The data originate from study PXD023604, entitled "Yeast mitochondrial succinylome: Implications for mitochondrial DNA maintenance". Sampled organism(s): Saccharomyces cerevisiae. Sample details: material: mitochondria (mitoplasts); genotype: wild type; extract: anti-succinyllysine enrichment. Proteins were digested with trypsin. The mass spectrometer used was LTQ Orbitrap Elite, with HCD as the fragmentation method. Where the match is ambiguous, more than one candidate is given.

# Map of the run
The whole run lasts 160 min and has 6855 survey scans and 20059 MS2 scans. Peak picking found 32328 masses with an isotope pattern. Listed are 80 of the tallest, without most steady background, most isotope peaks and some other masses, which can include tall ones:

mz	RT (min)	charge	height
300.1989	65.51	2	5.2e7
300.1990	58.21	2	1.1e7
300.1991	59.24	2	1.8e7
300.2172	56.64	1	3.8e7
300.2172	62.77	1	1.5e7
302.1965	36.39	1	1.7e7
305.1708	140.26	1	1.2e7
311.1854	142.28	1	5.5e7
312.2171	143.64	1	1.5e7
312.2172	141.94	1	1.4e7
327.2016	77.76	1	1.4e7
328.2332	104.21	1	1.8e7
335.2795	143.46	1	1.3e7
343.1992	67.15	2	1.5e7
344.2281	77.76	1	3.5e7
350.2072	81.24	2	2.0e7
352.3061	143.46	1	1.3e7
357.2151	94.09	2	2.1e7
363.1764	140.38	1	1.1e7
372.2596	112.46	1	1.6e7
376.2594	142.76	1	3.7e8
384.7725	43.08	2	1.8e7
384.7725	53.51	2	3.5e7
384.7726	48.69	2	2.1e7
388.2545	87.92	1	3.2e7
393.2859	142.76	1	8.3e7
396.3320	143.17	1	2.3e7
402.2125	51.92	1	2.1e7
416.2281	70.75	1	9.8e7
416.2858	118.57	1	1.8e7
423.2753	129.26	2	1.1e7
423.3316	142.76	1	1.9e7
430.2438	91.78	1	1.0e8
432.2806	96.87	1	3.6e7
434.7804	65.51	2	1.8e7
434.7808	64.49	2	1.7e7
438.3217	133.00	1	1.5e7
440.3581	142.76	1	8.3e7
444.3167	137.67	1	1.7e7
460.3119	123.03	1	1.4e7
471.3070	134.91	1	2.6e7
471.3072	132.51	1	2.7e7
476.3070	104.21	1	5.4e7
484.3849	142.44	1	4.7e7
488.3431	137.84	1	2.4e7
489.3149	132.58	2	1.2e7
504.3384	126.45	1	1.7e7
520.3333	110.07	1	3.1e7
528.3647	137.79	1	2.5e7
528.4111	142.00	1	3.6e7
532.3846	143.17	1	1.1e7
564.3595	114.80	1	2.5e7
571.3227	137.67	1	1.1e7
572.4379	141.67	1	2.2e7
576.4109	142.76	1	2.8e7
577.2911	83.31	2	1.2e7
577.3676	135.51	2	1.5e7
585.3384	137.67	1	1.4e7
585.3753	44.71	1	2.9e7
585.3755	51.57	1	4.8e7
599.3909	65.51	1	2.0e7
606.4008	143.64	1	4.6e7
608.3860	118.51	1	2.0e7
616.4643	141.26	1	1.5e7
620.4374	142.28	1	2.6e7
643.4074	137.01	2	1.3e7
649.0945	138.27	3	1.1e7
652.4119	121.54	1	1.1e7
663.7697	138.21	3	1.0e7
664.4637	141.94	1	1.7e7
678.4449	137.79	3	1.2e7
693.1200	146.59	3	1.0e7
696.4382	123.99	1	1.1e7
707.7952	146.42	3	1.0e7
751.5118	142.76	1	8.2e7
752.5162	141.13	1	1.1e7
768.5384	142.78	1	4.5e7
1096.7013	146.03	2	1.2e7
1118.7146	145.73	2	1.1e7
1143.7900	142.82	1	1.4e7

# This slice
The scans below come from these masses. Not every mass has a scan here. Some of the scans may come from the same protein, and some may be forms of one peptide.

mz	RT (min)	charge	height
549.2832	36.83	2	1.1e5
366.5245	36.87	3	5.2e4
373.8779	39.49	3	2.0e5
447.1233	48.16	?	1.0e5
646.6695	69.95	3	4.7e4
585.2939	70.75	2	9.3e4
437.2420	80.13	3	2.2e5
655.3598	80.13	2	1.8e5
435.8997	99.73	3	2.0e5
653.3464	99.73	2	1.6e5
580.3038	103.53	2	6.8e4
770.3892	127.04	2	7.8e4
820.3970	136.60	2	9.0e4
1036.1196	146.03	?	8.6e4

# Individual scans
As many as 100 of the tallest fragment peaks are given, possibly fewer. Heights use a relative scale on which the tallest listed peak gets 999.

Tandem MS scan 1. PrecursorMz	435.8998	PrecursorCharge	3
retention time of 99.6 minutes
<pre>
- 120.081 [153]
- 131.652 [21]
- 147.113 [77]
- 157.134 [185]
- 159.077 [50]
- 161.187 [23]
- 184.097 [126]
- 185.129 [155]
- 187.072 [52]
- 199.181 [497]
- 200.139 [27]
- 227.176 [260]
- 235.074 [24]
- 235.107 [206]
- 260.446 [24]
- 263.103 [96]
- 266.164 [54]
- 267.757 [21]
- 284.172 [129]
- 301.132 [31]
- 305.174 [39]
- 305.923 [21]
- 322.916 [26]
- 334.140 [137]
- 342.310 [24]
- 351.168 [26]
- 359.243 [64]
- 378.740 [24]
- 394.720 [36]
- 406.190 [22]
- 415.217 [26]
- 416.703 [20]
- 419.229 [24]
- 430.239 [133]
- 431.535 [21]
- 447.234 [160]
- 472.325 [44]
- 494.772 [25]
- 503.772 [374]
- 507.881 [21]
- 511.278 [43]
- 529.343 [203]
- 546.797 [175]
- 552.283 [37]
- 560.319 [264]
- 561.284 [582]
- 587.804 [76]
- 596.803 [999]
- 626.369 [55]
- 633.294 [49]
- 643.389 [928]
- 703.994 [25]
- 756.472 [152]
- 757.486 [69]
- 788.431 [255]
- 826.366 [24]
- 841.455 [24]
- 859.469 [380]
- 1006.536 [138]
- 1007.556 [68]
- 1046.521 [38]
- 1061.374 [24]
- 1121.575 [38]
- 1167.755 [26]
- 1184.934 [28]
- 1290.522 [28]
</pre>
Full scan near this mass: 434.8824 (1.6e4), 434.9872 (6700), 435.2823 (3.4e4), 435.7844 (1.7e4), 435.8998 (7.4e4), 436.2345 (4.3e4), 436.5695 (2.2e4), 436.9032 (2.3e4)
Top candidate: IADFAK[Succinyl]LYHK
Confidence in the match: firm
Could also be: -
Fragment matches:
147.11 y1
284.17 y2
447.23 y3
560.32 y4
788.43 y5
394.72 y5++
1006.54 y7
503.77 y7++
1121.58 y8
561.28 y8++
596.80 y9++
185.13 b2
859.47 b7
430.24 b7++
552.28 y8-H2O++
587.80 y9-H2O++
841.46 b7-H2O
157.13 a2
159.08 int AD-CO
187.07 int AD
235.11 int DF-CO
263.10 int DF
301.13 int YH
334.14 int ADF
120.08 immonium F

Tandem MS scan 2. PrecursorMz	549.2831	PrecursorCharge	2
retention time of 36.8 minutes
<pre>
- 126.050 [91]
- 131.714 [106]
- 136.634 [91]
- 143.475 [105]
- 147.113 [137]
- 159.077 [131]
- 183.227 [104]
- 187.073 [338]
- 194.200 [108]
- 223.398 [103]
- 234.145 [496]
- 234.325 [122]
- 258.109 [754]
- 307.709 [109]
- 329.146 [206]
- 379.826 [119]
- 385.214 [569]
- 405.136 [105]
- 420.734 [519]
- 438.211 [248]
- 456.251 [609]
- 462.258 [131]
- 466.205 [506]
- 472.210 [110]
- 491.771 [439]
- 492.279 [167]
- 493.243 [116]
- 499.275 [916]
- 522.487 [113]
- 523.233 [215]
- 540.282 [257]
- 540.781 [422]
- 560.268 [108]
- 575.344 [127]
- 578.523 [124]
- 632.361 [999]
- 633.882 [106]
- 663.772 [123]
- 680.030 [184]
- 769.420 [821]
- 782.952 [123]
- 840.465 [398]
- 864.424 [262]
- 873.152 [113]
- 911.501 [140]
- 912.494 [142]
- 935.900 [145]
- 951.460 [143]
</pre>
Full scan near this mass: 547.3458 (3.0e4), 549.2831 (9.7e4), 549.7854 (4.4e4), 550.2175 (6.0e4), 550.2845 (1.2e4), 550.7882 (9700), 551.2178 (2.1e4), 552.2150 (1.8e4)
Top candidate: DAAAHGLK[Succinyl]SK
Confidence in the match: firm
Could also be: -
Fragment matches:
147.11 y1
234.15 y2
462.26 y3
575.34 y4
632.36 y5
769.42 y6
385.21 y6++
840.47 y7
420.73 y7++
911.50 y8
456.25 y8++
491.77 y9++
187.07 b2
258.11 b3
329.15 b4
466.21 b5
523.23 b6
864.42 b8
951.46 b9
159.08 a2
438.21 a5
540.28 parent-H2O++

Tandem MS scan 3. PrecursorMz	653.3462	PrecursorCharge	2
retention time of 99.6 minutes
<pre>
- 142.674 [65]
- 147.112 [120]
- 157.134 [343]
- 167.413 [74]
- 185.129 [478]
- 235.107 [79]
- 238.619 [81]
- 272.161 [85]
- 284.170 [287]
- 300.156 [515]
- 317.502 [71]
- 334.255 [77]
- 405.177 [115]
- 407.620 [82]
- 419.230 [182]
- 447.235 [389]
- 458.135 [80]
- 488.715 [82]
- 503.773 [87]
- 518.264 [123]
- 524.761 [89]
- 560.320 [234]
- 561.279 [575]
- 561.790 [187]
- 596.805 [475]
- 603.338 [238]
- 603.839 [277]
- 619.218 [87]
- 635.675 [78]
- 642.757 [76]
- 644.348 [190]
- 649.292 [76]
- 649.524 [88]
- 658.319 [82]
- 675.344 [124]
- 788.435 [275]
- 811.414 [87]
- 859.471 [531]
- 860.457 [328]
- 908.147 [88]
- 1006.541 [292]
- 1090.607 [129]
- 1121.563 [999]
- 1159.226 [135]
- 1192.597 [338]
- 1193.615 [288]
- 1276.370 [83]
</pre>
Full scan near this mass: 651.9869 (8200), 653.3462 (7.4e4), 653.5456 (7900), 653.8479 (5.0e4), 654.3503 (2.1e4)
The same neutral mass as scan 1, in a different charge state and at about the same time. Shared peaks include scan 1's y3, y4, y5, y7, y7++, y8, y8++ and y9++.
Top candidate: IADFAK[Succinyl]LYHK
Confidence in the match: firm
Could also be: -
Fragment matches:
147.11 y1
284.17 y2
447.24 y3
560.32 y4
788.44 y5
1006.54 y7
503.77 y7++
1121.56 y8
561.28 y8++
1192.60 y9
596.81 y9++
185.13 b2
300.16 b3
518.26 b5
859.47 b7
157.13 a2
272.16 a3
644.35 parent-H2O++
405.18 int ADFA

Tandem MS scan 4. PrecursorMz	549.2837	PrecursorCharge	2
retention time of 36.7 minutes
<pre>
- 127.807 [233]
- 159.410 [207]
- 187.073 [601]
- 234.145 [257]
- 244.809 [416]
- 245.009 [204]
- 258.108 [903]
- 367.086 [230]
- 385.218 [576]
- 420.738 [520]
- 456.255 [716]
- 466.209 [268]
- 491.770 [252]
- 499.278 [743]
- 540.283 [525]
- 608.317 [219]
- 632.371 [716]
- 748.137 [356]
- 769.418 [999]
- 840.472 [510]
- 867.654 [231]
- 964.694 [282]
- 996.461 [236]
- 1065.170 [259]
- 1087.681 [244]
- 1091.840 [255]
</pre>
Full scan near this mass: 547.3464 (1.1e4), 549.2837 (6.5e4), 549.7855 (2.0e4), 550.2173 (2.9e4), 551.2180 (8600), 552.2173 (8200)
Same precursor as scan 2 and at about the same time. The peaks in common include scan 2's y2, y5, y6, y6++, y7, y7++, y8++ and y9++.
Top candidate: DAAAHGLK[Succinyl]SK
Confidence in the match: tentative
Could also be: DAAAHGLKSK[Succinyl], tentative
Fragment matches under the best match:
234.15 y2
632.37 y5
769.42 y6
385.22 y6++
840.47 y7
420.74 y7++
456.26 y8++
491.77 y9++
187.07 b2
258.11 b3
466.21 b5
540.28 parent-H2O++

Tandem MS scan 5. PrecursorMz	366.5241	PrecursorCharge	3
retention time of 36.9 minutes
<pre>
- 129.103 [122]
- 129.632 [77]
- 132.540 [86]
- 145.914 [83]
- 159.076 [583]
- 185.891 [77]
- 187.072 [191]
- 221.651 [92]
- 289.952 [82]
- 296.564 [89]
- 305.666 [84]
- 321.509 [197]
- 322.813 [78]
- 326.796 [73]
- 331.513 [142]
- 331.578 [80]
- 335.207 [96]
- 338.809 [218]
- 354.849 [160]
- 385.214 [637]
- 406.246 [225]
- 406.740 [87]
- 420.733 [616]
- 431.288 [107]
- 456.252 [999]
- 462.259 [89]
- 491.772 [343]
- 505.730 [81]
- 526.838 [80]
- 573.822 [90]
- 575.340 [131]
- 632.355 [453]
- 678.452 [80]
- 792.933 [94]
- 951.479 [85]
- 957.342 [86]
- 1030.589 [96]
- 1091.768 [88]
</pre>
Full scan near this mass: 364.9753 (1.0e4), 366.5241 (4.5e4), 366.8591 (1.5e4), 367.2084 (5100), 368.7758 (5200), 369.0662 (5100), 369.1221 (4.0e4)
The same neutral mass as scan 2, at another charge and at about the same time. The peaks in common include that scan's b2, y3, y4, y5, y6++, y7++, y8++ and y9++.
Top candidate: DAAAHGLK[Succinyl]SK
Confidence in the match: fair
Could also be: DAAAHGLKSK[Succinyl], speculative
Fragment matches under the best match:
462.26 y3
575.34 y4
632.36 y5
385.21 y6++
420.73 y7++
456.25 y8++
491.77 y9++
187.07 b2
129.10 y1-H2O
159.08 a2

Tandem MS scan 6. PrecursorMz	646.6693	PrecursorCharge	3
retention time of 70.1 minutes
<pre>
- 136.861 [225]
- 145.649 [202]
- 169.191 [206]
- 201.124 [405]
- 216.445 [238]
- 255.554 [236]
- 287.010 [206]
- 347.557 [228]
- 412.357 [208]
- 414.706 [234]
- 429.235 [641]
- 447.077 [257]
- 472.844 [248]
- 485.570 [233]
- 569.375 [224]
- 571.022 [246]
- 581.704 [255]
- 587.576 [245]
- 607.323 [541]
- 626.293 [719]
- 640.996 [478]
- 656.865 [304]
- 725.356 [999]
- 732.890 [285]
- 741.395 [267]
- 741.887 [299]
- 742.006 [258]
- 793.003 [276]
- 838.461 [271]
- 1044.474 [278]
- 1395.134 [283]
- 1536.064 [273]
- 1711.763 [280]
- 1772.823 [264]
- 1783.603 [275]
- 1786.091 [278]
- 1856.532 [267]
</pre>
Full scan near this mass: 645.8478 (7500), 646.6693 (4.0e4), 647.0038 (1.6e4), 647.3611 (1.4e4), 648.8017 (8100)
Top candidate: DIK[Succinyl]KGDKNTIVSSYNR
Confidence in the match: tentative
Could also be: DIKKGDK[Succinyl]NTIVSSYNR, speculative
Fragment matches under the best match:
626.29 y5
725.36 y6
741.40 y13++
607.32 b10++
656.87 b11++
732.89 y13-NH3++
201.12 a2
429.24 a3
641.00 parent-NH3+++

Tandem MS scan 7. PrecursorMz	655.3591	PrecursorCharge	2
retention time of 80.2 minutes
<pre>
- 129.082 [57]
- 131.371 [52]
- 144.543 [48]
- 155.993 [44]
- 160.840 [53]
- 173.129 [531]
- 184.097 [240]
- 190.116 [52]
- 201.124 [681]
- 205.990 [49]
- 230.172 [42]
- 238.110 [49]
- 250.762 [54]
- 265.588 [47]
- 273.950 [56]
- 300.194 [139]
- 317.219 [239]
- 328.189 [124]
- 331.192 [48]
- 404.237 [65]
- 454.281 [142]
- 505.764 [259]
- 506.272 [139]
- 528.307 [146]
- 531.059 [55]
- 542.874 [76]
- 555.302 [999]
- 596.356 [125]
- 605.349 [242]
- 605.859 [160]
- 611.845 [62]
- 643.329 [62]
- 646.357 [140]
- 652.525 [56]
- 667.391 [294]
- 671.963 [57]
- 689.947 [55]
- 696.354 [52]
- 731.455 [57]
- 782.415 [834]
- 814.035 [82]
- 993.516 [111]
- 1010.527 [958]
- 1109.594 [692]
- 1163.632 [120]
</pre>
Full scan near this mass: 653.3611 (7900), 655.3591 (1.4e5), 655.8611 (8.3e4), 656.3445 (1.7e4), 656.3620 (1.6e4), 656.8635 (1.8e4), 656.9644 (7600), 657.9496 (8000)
Top candidate: SIVK[Succinyl]DAAAHGLK
Confidence in the match: good
Could also be: -
Fragment matches:
317.22 y3
454.28 y4
596.36 y6
667.39 y7
782.42 y8
1010.53 y9
505.76 y9++
1109.59 y10
555.30 y10++
611.85 y11++
201.12 b2
300.19 b3
528.31 b4
643.33 b5
993.52 b9
696.35 b6-H2O
173.13 a2
646.36 parent-H2O++
328.19 int VK[Succinyl]

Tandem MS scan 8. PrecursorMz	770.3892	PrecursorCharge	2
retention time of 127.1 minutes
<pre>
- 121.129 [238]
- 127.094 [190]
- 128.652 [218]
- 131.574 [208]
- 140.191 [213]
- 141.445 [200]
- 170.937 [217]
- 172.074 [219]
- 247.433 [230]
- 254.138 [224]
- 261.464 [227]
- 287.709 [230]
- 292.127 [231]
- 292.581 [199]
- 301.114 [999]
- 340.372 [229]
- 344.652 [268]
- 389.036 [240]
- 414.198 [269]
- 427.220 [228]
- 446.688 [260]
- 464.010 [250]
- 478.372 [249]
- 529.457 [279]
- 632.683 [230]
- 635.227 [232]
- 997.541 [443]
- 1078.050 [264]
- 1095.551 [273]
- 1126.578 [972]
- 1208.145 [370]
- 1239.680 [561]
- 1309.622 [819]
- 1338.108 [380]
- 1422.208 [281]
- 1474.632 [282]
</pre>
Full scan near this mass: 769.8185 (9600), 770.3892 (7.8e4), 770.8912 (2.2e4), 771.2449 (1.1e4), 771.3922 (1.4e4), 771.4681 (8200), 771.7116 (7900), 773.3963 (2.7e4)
Top candidate: DGQLETFKEFGGIV
Confidence in the match: good
Could also be: -
Fragment matches:
997.54 y9
1126.58 y10
1239.68 y11
301.11 b3
414.20 b4
1309.62 b12

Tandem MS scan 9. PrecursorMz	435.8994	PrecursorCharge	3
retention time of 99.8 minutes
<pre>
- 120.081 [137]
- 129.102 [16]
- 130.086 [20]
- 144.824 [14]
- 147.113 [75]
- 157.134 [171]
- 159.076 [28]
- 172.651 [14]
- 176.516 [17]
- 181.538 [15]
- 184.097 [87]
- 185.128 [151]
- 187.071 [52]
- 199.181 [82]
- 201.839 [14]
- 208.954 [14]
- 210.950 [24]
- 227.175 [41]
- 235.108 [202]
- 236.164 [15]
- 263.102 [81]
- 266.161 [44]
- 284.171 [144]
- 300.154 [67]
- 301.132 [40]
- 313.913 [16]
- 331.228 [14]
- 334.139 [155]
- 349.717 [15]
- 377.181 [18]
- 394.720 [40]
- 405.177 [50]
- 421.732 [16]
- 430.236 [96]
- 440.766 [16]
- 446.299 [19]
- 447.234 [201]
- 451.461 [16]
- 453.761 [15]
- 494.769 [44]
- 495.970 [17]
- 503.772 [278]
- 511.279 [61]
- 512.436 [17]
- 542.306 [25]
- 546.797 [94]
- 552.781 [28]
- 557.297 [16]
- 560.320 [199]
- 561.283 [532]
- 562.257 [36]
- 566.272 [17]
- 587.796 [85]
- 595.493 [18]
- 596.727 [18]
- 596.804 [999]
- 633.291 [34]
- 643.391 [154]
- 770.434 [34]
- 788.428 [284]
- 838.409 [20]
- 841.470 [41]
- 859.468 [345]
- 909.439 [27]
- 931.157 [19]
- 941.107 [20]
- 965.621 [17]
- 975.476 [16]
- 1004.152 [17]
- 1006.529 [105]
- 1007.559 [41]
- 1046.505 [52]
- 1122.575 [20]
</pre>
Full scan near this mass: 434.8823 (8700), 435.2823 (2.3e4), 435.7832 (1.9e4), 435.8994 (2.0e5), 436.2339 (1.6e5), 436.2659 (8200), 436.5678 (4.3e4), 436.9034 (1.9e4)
Same precursor as scan 1 and at about the same time. Recurring here: that scan's y3, y4, y5, y5++, y7, y7++, y8++ and y9++.
Top candidate: IADFAK[Succinyl]LYHK
Confidence in the match: firm
Could also be: -
Fragment matches:
147.11 y1
284.17 y2
447.23 y3
560.32 y4
788.43 y5
394.72 y5++
1006.53 y7
503.77 y7++
561.28 y8++
596.80 y9++
185.13 b2
300.15 b3
859.47 b7
430.24 b7++
129.10 y1-H2O
130.09 y1-NH3
266.16 y2-H2O
542.31 y4-H2O
552.78 y8-NH3++
587.80 y9-H2O++
157.13 a2
159.08 int AD-CO
187.07 int AD
235.11 int DF-CO
263.10 int DF
301.13 int YH
334.14 int ADF
405.18 int ADFA
120.08 immonium F

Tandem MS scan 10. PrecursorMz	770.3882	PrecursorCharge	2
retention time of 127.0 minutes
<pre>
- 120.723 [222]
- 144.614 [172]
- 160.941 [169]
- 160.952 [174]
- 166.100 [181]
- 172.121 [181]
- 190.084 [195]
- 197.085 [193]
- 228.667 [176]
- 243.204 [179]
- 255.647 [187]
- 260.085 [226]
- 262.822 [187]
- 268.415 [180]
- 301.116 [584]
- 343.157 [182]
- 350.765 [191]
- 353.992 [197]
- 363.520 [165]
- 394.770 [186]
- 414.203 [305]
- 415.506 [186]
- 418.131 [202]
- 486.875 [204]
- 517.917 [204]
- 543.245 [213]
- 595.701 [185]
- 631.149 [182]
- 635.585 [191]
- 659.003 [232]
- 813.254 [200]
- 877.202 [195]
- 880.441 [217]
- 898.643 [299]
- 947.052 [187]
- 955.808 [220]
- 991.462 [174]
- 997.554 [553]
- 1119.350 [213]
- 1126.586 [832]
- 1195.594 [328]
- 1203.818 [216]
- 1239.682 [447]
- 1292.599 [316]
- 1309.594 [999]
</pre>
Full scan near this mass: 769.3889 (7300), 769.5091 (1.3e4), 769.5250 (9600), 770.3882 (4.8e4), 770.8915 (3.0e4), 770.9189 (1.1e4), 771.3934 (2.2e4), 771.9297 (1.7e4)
The same precursor as scan 8 and at about the same time. Shared peaks include that scan's b3, b4, b12, y9, y10 and y11.
Top candidate: DGQLETFKEFGGIV
Confidence in the match: fair
Could also be: -
Fragment matches:
997.55 y9
1126.59 y10
1239.68 y11
301.12 b3
414.20 b4
543.25 b5
1195.59 b10
1309.59 b12
1292.60 b12-NH3

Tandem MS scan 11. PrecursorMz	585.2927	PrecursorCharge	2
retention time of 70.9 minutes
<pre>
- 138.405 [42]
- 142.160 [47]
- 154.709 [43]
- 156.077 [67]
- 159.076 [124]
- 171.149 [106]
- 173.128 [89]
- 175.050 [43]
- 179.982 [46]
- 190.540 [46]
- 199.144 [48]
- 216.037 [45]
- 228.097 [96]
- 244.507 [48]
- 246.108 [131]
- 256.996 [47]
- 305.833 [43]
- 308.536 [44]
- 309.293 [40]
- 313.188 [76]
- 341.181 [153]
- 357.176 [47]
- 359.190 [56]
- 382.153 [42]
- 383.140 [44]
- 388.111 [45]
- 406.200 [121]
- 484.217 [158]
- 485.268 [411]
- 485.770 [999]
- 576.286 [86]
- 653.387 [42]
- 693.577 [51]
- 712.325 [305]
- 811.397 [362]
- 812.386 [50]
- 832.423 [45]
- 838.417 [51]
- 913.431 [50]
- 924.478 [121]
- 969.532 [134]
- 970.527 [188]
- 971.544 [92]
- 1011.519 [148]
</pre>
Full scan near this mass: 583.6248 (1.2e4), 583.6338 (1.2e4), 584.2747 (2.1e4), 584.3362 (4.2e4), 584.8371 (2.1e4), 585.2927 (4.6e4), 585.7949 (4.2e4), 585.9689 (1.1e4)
Top candidate: SASIVK[Succinyl]DAAAH
Confidence in the match: good
Could also be: -
Fragment matches:
156.08 y1
484.22 y5
712.33 y6
811.40 y7
406.20 y7++
924.48 y8
1011.52 y9
159.08 b2
246.11 b3
359.19 b4
228.10 b3-H2O
341.18 b4-H2O
576.29 parent-H2O++

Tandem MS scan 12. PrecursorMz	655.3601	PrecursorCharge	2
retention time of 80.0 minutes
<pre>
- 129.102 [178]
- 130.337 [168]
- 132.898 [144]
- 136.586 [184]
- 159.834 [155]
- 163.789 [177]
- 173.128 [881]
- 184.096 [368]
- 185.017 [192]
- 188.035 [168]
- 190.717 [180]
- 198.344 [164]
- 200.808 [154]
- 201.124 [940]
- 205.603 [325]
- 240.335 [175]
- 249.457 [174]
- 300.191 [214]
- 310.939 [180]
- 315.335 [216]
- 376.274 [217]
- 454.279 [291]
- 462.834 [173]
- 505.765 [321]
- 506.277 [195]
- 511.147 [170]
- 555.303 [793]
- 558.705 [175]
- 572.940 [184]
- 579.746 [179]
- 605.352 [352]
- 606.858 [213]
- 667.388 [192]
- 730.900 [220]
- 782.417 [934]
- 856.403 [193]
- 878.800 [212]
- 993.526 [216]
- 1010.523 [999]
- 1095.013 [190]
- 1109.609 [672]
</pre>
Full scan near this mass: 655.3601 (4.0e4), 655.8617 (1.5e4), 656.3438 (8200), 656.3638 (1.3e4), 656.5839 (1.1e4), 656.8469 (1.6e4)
Top candidate: SIVK[Succinyl]DAAAHGLK
Confidence in the match: tentative
Could also be: -
Fragment matches:
454.28 y4
667.39 y7
782.42 y8
1010.52 y9
505.77 y9++
1109.61 y10
555.30 y10++
201.12 b2
300.19 b3
129.10 y1-H2O
173.13 a2

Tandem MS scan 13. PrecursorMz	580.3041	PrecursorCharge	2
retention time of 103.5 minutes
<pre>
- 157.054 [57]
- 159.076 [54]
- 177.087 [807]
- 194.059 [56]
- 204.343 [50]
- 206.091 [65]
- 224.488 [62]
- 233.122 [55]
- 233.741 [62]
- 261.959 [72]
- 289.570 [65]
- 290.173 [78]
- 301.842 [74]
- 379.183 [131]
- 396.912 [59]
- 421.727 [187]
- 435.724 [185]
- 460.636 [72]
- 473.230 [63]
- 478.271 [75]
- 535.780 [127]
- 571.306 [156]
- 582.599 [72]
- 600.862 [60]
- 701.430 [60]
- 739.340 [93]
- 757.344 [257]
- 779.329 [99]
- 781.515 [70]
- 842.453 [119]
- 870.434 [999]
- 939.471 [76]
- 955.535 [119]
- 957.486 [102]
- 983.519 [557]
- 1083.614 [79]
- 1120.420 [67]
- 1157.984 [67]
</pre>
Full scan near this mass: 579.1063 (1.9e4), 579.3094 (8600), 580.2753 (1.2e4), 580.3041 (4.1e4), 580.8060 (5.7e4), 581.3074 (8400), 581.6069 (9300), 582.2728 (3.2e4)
Top candidate: LYHK[Succinyl]DLLSA
Confidence in the match: good
Could also be: -
Fragment matches:
177.09 y2
290.17 y3
757.34 b5
379.18 b5++
870.43 b6
435.72 b6++
983.52 b7
535.78 b8++
159.08 y2-H2O
739.34 b5-H2O
571.31 parent-H2O++

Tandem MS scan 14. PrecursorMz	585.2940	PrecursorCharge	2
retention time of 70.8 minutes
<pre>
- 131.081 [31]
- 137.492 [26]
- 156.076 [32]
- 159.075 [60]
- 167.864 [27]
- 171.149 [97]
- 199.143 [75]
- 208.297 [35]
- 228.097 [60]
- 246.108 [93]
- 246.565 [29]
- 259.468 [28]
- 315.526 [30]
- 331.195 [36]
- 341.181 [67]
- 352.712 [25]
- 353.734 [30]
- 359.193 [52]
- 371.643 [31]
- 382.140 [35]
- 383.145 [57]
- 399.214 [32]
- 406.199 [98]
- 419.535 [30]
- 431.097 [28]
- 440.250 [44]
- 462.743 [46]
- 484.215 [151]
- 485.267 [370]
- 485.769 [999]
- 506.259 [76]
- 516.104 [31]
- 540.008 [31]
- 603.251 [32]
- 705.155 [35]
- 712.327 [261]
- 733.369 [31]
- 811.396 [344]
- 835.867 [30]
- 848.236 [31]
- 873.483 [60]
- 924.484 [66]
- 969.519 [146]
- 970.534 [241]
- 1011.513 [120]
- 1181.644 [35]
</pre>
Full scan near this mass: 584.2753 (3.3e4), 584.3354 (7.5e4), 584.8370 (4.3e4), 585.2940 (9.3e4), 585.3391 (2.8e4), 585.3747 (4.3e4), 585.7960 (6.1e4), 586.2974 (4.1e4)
The same precursor as scan 11 and at about the same time. Shared peaks include scan 11's b4, y1, y5, y6, y7, y7++, y8 and y9.
Top candidate: SASIVK[Succinyl]DAAAH
Confidence in the match: good
Could also be: -
Fragment matches:
156.08 y1
484.22 y5
712.33 y6
811.40 y7
406.20 y7++
924.48 y8
462.74 y8++
1011.51 y9
506.26 y9++
159.08 b2
246.11 b3
359.19 b4
228.10 b3-H2O
341.18 b4-H2O
440.25 b5-H2O
131.08 a2
331.20 a4

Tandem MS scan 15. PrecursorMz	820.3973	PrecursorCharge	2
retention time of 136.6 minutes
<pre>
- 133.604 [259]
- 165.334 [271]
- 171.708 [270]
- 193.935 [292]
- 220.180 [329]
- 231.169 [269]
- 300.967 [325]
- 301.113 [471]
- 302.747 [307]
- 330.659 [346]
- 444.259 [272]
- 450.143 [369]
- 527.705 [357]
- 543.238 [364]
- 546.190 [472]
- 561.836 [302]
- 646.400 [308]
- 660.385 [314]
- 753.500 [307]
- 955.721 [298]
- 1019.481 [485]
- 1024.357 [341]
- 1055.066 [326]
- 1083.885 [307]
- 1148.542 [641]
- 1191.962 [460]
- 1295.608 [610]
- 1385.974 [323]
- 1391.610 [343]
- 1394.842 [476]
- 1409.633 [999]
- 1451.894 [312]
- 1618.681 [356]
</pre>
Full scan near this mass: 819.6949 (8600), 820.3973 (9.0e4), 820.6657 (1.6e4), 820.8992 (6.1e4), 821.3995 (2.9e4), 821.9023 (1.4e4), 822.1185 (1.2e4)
Top candidate: DGQLETFK[Succinyl]EFGGIV
Confidence in the match: tentative
Could also be: -
Fragment matches:
231.17 y2
301.11 b3
543.24 b5
1391.61 b12-H2O

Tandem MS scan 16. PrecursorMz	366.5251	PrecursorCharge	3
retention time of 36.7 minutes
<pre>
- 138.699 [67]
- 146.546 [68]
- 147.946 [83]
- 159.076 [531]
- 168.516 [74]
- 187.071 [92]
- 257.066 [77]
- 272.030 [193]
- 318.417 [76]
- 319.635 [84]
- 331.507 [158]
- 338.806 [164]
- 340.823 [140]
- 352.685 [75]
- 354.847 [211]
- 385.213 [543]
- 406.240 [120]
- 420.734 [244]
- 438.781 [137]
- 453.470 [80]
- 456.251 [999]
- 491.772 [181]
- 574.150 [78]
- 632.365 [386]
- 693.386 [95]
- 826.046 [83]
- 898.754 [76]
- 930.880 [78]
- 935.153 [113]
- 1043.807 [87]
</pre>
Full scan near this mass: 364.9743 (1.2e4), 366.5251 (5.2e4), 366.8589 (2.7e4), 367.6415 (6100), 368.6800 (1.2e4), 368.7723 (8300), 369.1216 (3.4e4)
Same neutral mass as scan 2, at another charge and at about the same time. A modification may sit on another residue here, which would move the fragments between the two sites. The peaks in common include that scan's b2, y5, y6++, y7++, y8++ and y9++.
Top candidate: DAAAHGLKSK[Succinyl]
Confidence in the match: fair
Could also be: DAAAHGLK[Succinyl]SK, speculative
Fragment matches under the best match:
632.37 y5
385.21 y6++
420.73 y7++
456.25 y8++
491.77 y9++
187.07 b2
159.08 a2

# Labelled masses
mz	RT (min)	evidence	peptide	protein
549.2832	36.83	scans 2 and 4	DAAAHGLK[Succinyl]SK	ACO1
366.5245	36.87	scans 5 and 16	DAAAHGLK[Succinyl]SK (site uncertain)	ACO1
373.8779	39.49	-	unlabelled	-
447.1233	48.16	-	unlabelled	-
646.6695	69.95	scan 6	DIK[Succinyl]KGDKNTIVSSYNR (uncertain)	ACO1, if the peptide is right
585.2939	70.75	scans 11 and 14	SASIVK[Succinyl]DAAAH	ACO1
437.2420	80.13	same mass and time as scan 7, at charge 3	SIVK[Succinyl]DAAAHGLK	ACO1
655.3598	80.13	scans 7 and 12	SIVK[Succinyl]DAAAHGLK	ACO1
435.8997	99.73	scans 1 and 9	IADFAK[Succinyl]LYHK	ACO1
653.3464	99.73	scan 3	IADFAK[Succinyl]LYHK	ACO1
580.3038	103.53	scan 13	LYHK[Succinyl]DLLSA	ACO1
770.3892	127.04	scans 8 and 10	DGQLETFKEFGGIV	ACO1
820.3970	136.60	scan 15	DGQLETFK[Succinyl]EFGGIV (only a guess)	ACO1, if the peptide is right
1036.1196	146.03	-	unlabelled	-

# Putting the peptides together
- Scans 1, 2, 3, 4, 5, 7, 8, 9, 11, 13, 14 and 16: 6 peptides of Aconitate hydratase, mitochondrial (ACO1, P19414). These scans cover residues 311-325, 393-408 and 427-440 of its 778 residues. Scans 6, 10, 12 and 15 may belong here too.